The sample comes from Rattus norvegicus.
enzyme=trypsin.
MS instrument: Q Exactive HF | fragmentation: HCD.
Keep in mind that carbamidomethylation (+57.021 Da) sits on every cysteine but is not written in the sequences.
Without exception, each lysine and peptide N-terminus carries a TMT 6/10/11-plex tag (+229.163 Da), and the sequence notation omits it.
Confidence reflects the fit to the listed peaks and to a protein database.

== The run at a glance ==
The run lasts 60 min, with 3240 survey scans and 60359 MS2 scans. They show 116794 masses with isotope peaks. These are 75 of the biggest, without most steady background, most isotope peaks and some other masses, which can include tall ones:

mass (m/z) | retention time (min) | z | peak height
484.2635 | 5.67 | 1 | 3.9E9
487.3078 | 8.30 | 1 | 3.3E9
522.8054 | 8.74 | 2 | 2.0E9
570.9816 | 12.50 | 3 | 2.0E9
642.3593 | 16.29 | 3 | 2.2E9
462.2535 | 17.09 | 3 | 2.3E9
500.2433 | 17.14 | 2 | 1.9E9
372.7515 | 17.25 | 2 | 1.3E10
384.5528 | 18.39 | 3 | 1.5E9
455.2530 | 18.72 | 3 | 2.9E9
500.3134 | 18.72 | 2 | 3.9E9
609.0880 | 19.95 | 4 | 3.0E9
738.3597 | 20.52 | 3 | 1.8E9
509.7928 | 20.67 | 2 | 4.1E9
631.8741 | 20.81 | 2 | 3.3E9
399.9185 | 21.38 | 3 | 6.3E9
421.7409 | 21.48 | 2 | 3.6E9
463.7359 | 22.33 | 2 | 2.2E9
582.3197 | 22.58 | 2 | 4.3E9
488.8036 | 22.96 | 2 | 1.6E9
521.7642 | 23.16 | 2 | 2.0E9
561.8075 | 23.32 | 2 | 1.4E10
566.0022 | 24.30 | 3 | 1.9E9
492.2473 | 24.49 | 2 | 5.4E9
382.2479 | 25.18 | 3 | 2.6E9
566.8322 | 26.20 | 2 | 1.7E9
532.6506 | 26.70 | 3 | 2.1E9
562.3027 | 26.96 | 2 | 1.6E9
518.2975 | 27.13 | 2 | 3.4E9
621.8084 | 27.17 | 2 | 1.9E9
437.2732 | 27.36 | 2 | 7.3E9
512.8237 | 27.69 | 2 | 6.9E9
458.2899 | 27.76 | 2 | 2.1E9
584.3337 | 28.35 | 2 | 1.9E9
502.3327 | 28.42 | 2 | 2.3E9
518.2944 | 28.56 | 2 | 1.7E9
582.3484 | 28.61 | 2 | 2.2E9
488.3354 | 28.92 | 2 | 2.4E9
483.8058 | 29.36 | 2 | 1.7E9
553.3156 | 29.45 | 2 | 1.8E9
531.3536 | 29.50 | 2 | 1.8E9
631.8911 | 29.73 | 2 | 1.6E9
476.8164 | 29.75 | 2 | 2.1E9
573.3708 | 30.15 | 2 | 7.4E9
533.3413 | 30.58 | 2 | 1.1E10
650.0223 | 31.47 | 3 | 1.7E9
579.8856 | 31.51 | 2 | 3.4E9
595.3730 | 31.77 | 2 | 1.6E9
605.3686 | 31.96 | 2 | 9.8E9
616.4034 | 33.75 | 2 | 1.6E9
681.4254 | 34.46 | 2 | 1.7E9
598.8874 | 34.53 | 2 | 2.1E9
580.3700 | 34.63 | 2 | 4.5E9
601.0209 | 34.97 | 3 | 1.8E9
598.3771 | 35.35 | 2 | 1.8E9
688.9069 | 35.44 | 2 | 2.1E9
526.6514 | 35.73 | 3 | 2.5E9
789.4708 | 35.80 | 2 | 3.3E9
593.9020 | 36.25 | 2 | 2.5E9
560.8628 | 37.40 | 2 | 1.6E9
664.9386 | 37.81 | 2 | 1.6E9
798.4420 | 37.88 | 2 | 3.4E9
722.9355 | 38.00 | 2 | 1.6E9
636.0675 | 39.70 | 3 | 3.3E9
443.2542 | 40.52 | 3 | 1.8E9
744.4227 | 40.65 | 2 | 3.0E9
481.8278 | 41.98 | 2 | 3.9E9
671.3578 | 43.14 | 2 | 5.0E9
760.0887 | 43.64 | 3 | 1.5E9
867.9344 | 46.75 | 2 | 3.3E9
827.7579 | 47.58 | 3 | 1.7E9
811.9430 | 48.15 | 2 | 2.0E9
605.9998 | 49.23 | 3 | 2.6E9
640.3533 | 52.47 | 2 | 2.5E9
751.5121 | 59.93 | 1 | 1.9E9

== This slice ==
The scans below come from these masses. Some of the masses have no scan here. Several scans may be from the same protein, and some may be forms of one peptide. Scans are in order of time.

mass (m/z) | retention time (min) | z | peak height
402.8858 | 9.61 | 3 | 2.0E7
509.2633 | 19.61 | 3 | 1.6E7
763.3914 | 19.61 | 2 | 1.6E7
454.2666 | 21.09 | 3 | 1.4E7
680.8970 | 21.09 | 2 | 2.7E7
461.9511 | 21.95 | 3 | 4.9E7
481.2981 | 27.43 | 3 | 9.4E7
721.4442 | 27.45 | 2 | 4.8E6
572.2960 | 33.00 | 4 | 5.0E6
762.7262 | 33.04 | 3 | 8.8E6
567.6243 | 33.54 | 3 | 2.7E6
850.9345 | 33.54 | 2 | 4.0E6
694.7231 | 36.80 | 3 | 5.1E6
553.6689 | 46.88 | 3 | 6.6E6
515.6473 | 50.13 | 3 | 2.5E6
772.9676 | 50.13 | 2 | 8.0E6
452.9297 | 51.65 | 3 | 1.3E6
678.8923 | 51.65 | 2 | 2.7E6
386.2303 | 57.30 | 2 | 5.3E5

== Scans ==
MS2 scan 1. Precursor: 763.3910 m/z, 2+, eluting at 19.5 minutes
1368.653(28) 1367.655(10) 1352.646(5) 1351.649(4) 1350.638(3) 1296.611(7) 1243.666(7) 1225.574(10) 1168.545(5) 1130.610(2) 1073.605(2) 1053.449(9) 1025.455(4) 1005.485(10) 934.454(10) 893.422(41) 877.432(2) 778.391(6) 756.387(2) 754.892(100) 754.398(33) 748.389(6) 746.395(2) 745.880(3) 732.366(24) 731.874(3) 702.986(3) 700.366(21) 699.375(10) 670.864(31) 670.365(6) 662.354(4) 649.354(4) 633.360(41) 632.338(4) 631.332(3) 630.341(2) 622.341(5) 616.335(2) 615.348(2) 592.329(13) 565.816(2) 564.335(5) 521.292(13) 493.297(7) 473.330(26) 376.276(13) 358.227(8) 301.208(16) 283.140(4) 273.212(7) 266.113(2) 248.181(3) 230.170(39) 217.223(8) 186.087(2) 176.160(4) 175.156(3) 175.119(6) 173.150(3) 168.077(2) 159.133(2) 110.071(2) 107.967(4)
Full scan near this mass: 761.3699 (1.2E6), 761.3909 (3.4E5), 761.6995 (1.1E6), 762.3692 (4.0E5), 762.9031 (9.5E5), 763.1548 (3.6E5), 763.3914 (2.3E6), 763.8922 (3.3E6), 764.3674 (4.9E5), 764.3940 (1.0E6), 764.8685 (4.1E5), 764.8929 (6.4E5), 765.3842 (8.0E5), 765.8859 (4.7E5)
Interpretation: AGYAGEDCPK, confident
Source protein: Actin-like protein 6A (Actl6a, Q4KM87)
Assigned peaks:
  633.36 y3
  893.42 b7
  230.17 cleaved tag
  473.33 y2
  301.21 b1
  521.29 b3
  592.33 b4
  376.28 y1
  1005.49 y7
  934.45 y6
  1225.57 y9
  1053.45 b8
  358.23 b2
  273.21 a1
  493.30 a3
  778.39 b6
  748.39 y4
  1168.55 y8
  564.34 a4
  649.35 b5
  1025.46 a8
  631.33 b5-18
  616.34 y3-17
  615.35 y3-18
  877.43 y5

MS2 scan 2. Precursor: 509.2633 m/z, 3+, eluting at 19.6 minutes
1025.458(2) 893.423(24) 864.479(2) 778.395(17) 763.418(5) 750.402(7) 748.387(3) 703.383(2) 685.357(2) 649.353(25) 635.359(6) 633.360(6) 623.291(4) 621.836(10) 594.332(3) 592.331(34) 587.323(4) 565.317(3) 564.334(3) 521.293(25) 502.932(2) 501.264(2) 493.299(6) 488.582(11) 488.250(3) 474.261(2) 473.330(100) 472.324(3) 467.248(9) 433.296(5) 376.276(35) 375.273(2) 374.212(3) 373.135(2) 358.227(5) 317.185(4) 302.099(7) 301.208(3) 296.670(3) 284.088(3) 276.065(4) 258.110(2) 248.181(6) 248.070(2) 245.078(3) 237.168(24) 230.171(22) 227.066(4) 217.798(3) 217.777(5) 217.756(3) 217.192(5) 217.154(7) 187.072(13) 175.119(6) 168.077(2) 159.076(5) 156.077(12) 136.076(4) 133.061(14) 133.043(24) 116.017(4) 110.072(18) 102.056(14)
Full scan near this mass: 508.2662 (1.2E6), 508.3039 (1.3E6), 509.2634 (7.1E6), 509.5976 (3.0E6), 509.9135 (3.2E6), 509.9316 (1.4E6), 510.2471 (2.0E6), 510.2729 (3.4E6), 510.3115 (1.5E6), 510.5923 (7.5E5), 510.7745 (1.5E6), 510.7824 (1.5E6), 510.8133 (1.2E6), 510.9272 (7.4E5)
Same neutral mass as scan 1, at another charge and at about the same time. The peaks in common include that scan's b4, b5, b6, b7, y1, y2, y3 and y4.
Interpretation: AGYAGEDCPK, confident
Source protein: Actin-like protein 6A (Actl6a, Q4KM87)
Assigned peaks:
  473.33 y2
  376.28 y1
  592.33 b4
  521.29 b3
  649.35 b5
  133.04 immonium C(cam)
  893.42 b7
  237.17 y2^2
  230.17 cleaved tag
  778.40 b6
  102.06 immonium E
  187.07 internal GE
  750.40 a6
  302.10 internal GED
  493.30 a3
  633.36 y3
  159.08 internal GE-28
  358.23 b2
  317.19 y3^2
  227.07 internal ED-18
  276.07 internal DC
  136.08 immonium Y
  748.39 y4
  564.33 a4
  301.21 b1
  245.08 internal ED
  284.09 internal GED-18
  258.11 internal AGE
  373.14 internal AGED
  248.07 internal DC-28

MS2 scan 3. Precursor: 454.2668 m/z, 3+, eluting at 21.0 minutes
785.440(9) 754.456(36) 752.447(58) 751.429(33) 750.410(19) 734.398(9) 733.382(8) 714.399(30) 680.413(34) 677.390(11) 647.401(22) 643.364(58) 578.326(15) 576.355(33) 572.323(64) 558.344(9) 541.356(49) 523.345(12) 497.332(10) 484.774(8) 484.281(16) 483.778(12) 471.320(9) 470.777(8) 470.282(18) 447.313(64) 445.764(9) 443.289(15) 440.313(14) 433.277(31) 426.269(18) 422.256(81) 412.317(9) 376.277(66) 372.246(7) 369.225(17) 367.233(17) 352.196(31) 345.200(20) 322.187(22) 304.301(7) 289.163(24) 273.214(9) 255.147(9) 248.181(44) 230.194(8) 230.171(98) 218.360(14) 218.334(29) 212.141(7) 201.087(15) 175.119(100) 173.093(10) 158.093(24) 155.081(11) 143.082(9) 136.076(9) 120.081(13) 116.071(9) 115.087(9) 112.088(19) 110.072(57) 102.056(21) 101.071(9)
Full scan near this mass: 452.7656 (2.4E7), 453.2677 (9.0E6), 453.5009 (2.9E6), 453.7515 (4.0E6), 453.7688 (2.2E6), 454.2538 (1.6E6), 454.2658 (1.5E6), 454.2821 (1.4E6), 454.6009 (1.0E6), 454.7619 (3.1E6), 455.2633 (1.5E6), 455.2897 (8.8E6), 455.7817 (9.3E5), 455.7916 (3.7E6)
Interpretation: AAAEAAAEAK, confident
Source protein: Melanoma-associated antigen D1 (Maged2, Q9EPI7)
Assigned peaks:
  230.17 cleaved tag
  376.28 y1
  447.31 y2
  572.32 b4
  643.36 b5
  576.36 y3
  714.40 b6
  647.40 y4
  102.06 immonium E
  443.29 b3
  273.21 a1
  558.34 y3-18
  785.44 b7
  372.25 b2

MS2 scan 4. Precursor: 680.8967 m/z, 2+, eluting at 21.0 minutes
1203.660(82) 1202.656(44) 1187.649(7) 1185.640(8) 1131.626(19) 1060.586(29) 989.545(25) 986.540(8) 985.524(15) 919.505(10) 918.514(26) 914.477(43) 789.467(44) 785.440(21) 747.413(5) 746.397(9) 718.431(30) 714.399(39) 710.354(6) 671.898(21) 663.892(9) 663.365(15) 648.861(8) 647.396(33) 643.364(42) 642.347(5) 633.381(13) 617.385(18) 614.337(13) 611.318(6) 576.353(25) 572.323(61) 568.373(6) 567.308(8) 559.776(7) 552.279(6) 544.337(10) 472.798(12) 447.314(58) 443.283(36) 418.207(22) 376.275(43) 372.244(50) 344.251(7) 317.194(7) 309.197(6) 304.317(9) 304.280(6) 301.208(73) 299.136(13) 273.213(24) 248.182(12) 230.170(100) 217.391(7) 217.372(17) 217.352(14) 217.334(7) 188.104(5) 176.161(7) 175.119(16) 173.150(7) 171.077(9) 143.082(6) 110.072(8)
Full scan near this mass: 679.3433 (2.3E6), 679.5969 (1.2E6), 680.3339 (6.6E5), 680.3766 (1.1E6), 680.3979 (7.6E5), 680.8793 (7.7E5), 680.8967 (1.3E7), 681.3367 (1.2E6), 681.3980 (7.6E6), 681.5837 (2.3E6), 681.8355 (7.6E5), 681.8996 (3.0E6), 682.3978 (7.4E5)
Same neutral mass as scan 3, at another charge and at about the same time. Shared peaks include that scan's b4, b5, b6, b7, y1, y2, y3 and y4.
Interpretation: AAAEAAAEAK, confident
Source protein: Melanoma-associated antigen D1 (Maged2, Q9EPI7)
Assigned peaks:
  230.17 cleaved tag
  301.21 b1
  572.32 b4
  447.31 y2
  372.24 b2
  789.47 y6
  376.28 y1
  914.48 b8
  643.36 b5
  714.40 b6
  443.28 b3
  647.40 y4
  718.43 y5
  1060.59 y9
  918.51 y7
  989.55 y8
  576.35 y3
  273.21 a1
  785.44 b7
  671.90 parent-18^2
  985.52 b9
  344.25 a2
  143.08 internal AA

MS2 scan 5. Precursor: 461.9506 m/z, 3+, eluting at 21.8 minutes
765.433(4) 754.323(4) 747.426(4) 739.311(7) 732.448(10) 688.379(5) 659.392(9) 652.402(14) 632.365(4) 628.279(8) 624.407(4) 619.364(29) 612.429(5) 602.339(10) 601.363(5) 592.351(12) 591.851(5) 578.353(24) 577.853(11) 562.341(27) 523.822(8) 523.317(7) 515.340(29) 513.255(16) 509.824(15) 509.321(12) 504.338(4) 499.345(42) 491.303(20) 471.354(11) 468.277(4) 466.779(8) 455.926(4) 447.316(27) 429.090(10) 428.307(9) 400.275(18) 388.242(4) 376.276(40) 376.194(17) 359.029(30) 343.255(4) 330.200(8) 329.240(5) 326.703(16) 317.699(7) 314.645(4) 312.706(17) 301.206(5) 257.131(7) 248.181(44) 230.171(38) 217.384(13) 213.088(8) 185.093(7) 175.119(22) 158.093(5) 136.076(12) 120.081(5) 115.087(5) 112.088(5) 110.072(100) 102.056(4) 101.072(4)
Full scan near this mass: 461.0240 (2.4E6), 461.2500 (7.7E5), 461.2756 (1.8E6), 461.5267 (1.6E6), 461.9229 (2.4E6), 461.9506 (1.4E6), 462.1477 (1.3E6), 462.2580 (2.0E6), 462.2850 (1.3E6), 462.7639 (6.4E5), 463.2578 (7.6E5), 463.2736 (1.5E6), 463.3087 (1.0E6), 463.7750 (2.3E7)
Interpretation: VVSHLQDK, confident
Source protein: Retinol dehydrogenase 16 (Rdh16, P50170) (or a close relative)
Assigned peaks:
  110.07 immonium H
  376.28 y1
  230.17 cleaved tag
  619.36 y3
  515.34 b3
  491.30 y2
  326.70 b4^2
  652.40 b4
  602.34 y3-17
  732.45 y4
  428.31 b2
  317.70 b4-18^2
  329.24 b1
  624.41 a4
  101.07 immonium Q

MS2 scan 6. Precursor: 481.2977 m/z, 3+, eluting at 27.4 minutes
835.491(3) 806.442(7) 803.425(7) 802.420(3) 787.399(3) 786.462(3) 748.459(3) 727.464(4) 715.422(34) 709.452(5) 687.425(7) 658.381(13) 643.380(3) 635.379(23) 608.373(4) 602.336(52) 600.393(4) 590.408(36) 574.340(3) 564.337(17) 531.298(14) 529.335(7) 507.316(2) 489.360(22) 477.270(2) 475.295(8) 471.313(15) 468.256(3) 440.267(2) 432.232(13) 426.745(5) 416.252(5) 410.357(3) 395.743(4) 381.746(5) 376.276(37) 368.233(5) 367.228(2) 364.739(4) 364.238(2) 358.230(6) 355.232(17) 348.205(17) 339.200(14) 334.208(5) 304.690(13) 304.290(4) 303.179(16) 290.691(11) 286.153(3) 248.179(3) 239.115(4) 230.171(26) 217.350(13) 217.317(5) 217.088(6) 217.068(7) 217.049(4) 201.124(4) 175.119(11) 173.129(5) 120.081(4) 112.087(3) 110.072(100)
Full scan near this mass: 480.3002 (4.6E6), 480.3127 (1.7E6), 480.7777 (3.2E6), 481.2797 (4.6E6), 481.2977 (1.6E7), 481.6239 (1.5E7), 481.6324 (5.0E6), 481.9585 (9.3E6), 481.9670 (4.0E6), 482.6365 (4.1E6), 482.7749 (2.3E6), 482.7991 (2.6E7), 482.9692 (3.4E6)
Interpretation: SDVAIHTLK, confident
Source protein: T-cell immunomodulatory protein (Itfg1, Q8R4E1)
Assigned peaks:
  110.07 immonium H
  602.34 b4
  376.28 y1
  590.41 y3
  715.42 b5
  230.17 cleaved tag
  489.36 y2
  355.23 y4-18^2
  531.30 b3
  432.23 b2
  475.30 parent-18^3
  687.43 a5
  709.45 y4-18
  426.75 b6^2
  727.46 y4
  239.12 internal HT
  468.26 b7-18^2
  574.34 a4
  364.24 y4^2
  477.27 b7^2
Probably mixed in: QLHSLAGMK (3+), giving b2 471.31, y2 507.32, y3 564.34, b3 608.37, y4 635.38, y5 748.46, y6 835.49

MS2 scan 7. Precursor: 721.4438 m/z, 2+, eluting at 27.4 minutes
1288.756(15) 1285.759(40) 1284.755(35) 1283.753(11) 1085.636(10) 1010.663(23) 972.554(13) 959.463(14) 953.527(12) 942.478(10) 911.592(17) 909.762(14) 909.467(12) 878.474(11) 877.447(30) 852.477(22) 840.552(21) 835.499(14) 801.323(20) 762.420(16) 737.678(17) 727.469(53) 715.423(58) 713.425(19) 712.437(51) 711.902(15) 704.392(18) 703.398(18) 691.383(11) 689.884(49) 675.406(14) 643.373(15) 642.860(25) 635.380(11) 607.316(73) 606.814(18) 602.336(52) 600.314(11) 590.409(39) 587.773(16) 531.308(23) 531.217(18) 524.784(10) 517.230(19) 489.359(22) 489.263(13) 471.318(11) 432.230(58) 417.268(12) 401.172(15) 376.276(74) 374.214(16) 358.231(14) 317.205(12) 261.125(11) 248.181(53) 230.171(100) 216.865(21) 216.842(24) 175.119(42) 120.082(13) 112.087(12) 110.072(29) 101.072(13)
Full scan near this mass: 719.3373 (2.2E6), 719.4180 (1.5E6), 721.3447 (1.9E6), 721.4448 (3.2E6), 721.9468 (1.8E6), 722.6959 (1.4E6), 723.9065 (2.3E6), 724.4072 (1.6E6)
Same neutral mass as scan 6, at another charge and at about the same time. Shared peaks include that scan's b2, b4, b5, y1, y2, y3 and y4.
Interpretation: SDVAIHTLK, confident
Source protein: T-cell immunomodulatory protein (Itfg1, Q8R4E1)
Assigned peaks:
  230.17 cleaved tag
  376.28 y1
  715.42 b5
  432.23 b2
  727.47 y4
  602.34 b4
  712.44 parent-18^2
  590.41 y3
  110.07 immonium H
  1010.66 y7
  489.36 y2
  852.48 b6
  840.55 y5
  911.59 y6
  953.53 b7
  317.21 b1

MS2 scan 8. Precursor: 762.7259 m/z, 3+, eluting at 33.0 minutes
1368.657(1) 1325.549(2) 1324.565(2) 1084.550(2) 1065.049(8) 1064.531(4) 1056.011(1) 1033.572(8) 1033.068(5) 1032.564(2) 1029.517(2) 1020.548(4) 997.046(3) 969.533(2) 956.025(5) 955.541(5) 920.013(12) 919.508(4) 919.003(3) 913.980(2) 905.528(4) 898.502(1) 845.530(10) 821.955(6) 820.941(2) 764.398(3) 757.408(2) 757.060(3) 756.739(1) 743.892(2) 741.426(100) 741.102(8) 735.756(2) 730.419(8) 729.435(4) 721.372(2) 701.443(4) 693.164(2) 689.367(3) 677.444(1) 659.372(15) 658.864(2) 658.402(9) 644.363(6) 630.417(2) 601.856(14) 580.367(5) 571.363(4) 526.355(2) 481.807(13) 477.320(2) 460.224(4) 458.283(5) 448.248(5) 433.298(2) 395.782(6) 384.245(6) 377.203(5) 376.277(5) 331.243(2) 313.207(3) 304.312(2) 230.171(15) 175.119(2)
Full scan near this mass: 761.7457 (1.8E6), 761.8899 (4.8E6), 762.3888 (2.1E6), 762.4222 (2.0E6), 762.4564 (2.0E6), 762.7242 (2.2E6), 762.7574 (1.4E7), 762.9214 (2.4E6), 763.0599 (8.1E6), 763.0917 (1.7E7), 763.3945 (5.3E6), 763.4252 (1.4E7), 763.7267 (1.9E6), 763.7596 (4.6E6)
Interpretation: DDGSTMMEIDGDKGK, probable
Source protein: Actin-like protein 6A (Actl6a, Q4KM87)
Assigned peaks:
  230.17 cleaved tag
  481.81 y5^2
  395.78 y3^2
  376.28 y1
  460.22 b2
  1324.57 b10
  433.30 y2
  913.98 y13^2
Probably mixed in: M[Oxidation]APVPLDDSNRPASLTK (3+), giving b4 644.36, y4 677.44, y6 845.53, b7 969.53

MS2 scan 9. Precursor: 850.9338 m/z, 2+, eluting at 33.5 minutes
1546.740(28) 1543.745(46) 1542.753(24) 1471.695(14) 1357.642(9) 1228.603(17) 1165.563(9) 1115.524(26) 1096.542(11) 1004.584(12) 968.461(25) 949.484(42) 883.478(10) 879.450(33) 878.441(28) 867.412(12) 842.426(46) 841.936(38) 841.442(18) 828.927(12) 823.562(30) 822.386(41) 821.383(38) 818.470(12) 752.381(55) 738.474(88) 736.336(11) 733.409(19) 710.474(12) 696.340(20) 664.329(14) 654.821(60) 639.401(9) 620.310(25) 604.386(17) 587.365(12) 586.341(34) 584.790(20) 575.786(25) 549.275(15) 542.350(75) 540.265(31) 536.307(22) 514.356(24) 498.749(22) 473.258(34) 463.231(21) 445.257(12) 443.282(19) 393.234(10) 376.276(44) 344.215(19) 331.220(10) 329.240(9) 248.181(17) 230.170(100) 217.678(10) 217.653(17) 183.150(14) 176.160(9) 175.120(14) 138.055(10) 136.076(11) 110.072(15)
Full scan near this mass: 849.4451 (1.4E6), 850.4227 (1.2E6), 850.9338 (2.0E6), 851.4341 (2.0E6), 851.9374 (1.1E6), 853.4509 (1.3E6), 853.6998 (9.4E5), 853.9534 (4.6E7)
Interpretation: NELFTDSECK, confident
Source protein: Malonyl-CoA decarboxylase, mitochondrial (Mlycd, Q920F5)
Assigned peaks:
  230.17 cleaved tag
  752.38 y4
  842.43 parent-17^2
  376.28 y1
  949.48 b6
  841.94 parent-18^2
  473.26 b2
  586.34 b3
  1115.52 y7
  968.46 y6
  536.31 y2
  733.41 b4
  344.22 b1
  1228.60 y8
  445.26 a2
  867.41 y5
  1357.64 y9
  1165.56 b8

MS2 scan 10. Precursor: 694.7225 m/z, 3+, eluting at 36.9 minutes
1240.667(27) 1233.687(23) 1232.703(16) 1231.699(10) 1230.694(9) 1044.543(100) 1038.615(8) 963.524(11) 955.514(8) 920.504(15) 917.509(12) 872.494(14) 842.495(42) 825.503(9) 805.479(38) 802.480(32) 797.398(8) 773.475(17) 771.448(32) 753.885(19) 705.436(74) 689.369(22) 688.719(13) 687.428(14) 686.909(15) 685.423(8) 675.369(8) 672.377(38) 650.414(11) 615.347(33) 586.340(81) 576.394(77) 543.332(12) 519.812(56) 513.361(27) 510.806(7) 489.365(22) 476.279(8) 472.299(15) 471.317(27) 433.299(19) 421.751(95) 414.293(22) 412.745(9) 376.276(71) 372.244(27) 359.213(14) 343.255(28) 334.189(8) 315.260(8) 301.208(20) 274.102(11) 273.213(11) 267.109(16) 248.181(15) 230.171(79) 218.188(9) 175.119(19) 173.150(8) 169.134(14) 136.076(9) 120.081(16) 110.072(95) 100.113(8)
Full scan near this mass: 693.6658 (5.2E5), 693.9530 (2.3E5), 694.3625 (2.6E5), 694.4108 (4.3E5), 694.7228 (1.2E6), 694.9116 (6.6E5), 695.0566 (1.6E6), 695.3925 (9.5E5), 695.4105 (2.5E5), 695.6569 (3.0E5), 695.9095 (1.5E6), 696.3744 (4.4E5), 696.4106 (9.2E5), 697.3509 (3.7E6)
Interpretation: EIAEVTGDPVHESLK, confident
Source protein: Malonyl-CoA decarboxylase, mitochondrial (Mlycd, Q920F5)
Assigned peaks:
  1044.54 b8
  421.75 y5^2
  110.07 immonium H
  230.17 cleaved tag
  576.39 y3
  705.44 y4
  376.28 y1
  519.81 y7^2
  842.50 y5
  672.38 b4
  771.45 b5
  1240.67 b10
  489.37 y2
  689.37 b11^2
  753.89 b12^2
  267.11 internal HE
  472.30 b2
  359.21 b1
  872.49 b6
  687.43 y4-18
  688.72 parent-18^3
  543.33 b3
  274.10 internal TGD
  412.75 y5-18^2
  797.40 b13^2
  334.19 internal PVH
  1038.62 y7
  510.81 y7-18^2

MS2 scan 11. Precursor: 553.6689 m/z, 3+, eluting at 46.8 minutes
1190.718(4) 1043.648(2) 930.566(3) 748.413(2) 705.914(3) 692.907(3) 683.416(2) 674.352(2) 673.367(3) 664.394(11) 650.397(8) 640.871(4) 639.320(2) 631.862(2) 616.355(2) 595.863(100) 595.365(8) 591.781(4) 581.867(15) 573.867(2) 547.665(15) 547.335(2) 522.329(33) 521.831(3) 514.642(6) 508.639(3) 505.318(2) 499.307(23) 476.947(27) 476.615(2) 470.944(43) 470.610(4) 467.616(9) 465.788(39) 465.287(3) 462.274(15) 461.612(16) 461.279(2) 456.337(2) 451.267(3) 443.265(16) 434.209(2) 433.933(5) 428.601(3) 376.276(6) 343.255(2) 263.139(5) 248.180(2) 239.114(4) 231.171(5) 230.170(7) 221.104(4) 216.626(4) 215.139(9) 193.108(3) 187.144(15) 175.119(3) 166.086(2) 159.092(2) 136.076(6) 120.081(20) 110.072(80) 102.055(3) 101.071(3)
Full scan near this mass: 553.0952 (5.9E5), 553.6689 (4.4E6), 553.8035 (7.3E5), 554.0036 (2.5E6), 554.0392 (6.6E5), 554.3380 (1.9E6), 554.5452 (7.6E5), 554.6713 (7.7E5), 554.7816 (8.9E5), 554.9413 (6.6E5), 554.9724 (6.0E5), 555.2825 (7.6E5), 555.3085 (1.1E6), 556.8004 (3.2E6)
Interpretation: EKVDIFHTLV, confident
Source protein: Intraflagellar transport 27 (Ift27, A0A8I5ZYK4)
Assigned peaks:
  595.86 b6^2
  110.07 immonium H
  465.79 b4^2
  522.33 b5^2
  120.08 immonium F
  187.14 internal TL-28
  547.67 parent-18^3
  664.39 b7^2
  215.14 internal TL
  230.17 cleaved tag
  231.17 y2
  1190.72 b6
  239.11 internal HT
  221.10 internal HT-18
  705.91 b8-18^2
  930.57 b4
  102.06 immonium E
  451.27 y4-18
  1043.65 b5

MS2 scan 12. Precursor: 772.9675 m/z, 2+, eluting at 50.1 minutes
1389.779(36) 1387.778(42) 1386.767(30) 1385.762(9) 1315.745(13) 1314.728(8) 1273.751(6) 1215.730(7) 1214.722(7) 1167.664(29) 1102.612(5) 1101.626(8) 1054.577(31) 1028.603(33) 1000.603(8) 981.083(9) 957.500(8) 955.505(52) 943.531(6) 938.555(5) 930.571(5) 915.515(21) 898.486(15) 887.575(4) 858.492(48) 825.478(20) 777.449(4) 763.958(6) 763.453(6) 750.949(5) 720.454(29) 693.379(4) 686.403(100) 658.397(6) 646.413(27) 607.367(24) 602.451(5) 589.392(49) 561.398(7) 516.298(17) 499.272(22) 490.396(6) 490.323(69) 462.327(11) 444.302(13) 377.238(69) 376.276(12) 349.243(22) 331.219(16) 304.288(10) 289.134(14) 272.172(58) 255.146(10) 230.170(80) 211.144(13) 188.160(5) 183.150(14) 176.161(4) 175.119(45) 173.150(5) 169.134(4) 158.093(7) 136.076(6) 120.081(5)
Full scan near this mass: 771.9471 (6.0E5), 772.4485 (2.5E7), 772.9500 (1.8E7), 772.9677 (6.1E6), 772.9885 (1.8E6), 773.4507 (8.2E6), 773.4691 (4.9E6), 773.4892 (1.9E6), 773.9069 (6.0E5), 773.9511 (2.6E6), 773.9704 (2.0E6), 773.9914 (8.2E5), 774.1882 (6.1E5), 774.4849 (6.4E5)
Interpretation: TLYIPILTEPR, confident
Source protein: LysM and putative peptidoglycan-binding domain-containing protein 1 (Lysmd1, Q5HZA4)
Assigned peaks:
  230.17 cleaved tag
  272.17 y2
  175.12 y1
  720.45 b4
  607.37 b3
  825.48 y7
  331.22 b1
  444.30 b2
  255.15 y2-17
  1101.63 y9
  1215.73 y10 13C
  1214.72 y10
  158.09 y1-17
  763.96 parent-18^2
  1273.75 b9
  136.08 immonium Y
  930.57 b6
  938.56 y8

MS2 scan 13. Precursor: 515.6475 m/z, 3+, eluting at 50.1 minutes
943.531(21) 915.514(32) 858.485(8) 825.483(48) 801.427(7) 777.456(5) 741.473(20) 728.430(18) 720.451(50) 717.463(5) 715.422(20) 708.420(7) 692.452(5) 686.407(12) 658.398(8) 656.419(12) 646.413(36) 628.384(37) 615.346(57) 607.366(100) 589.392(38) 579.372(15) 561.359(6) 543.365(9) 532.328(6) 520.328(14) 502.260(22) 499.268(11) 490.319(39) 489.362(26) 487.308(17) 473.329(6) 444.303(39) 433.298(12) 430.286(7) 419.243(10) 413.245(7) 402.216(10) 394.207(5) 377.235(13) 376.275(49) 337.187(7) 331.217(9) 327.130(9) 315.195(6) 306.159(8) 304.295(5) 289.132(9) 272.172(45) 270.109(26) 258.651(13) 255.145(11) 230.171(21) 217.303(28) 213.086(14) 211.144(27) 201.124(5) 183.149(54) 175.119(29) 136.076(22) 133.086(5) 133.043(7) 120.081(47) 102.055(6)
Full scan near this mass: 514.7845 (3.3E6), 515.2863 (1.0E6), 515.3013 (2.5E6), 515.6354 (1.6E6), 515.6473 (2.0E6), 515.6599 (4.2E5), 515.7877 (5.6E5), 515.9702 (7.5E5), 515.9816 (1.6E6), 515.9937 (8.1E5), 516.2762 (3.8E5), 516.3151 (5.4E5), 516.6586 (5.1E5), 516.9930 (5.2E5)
The same neutral mass as scan 12, at another charge and at about the same time. Recurring here: that scan's b1, b2, b3, b4, y1, y2 and y7.
Interpretation: TLYIPILTEPR, confident
Source protein: LysM and putative peptidoglycan-binding domain-containing protein 1 (Lysmd1, Q5HZA4)
Assigned peaks:
  607.37 b3
  615.35 y5
  720.45 b4
  825.48 y7
  272.17 y2
  444.30 b2
  175.12 y1
  136.08 immonium Y
  502.26 y4
  230.17 cleaved tag
  728.43 y6
  579.37 a3
  255.15 y2-17
  331.22 b1
  413.25 y7^2
  102.06 immonium E
  692.45 a4
Probably mixed in: FLVGPDGIPIMR (3+), giving y2 306.16, y3 419.24, b3 589.39, b4 646.41, y6 686.41, y7 801.43, b7 915.51

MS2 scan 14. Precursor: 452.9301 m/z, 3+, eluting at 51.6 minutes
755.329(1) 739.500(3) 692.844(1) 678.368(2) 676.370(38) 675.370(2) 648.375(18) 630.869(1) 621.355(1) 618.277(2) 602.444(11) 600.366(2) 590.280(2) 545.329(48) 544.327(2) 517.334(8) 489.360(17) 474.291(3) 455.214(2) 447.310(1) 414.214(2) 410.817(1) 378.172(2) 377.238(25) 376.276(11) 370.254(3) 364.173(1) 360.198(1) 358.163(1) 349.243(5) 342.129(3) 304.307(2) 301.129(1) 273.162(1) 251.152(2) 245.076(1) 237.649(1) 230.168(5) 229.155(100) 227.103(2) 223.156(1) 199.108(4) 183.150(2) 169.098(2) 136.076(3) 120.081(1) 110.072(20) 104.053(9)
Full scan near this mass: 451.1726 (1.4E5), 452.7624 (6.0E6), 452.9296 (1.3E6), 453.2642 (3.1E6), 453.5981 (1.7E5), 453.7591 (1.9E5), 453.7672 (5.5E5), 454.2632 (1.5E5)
Interpretation: FM[Oxidation]ACLLK, probable
Source protein: DENN domain containing 4B (Dennd4b, F1LTT7)
Assigned peaks:
  377.24 b1
  489.36 y2
  602.44 y3
  376.28 y1
  104.05 immonium M
  230.17 cleaved tag
  349.24 a1
  120.08 immonium F

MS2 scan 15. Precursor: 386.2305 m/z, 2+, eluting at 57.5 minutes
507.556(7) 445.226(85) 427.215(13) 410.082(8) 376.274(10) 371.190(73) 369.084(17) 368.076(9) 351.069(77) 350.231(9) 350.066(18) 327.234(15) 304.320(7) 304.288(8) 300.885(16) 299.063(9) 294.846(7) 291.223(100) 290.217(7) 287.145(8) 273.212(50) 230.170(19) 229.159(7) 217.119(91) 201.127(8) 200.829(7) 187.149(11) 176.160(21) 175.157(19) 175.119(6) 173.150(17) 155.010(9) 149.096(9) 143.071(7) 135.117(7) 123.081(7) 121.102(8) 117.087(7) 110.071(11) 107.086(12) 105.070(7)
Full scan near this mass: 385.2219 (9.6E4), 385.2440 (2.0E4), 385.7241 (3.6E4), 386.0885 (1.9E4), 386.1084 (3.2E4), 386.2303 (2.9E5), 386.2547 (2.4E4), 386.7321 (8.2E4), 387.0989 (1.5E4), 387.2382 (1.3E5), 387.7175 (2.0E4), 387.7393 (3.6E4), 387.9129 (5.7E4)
Interpretation: none found

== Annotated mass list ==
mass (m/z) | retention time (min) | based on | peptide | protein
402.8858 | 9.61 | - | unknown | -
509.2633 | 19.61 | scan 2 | AGYAGEDCPK | Actl6a
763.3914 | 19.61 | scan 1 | AGYAGEDCPK | Actl6a
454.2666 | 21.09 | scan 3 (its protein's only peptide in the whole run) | AAAEAAAEAK | Maged2 (rests on one peptide)
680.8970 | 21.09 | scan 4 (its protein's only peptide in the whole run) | AAAEAAAEAK | Maged2 (rests on one peptide)
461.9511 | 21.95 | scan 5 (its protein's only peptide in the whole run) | VVSHLQDK | Rdh16 (or a close relative) (rests on one peptide)
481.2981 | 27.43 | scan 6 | SDVAIHTLK | Itfg1
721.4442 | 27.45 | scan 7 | SDVAIHTLK | Itfg1
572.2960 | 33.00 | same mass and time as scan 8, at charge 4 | DDGSTMMEIDGDKGK | Actl6a
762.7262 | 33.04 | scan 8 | DDGSTMMEIDGDKGK | Actl6a
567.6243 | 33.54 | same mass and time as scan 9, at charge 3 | NELFTDSECK | Mlycd
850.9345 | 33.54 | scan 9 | NELFTDSECK | Mlycd
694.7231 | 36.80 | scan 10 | EIAEVTGDPVHESLK | Mlycd
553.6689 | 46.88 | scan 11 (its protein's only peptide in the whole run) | EKVDIFHTLV | Ift27 (rests on one peptide)
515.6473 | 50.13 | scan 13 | TLYIPILTEPR | Lysmd1
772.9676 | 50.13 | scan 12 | TLYIPILTEPR | Lysmd1
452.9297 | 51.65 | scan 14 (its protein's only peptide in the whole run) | FM[Oxidation]ACLLK | Dennd4b (rests on one peptide)
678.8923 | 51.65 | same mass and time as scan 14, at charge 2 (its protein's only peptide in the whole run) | FM[Oxidation]ACLLK | Dennd4b (rests on one peptide)
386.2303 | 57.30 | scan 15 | unknown | -

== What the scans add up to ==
- Scans 1, 2 and 8: 2 peptides of Actin-like protein 6A (Actl6a, Q4KM87). These scans cover residues 25-34 and 48-62 of its 429 residues.
- Scans 9 and 10: 2 peptides of Malonyl-CoA decarboxylase, mitochondrial (Mlycd, Q920F5). These scans cover residues 351-375 of its 492 residues.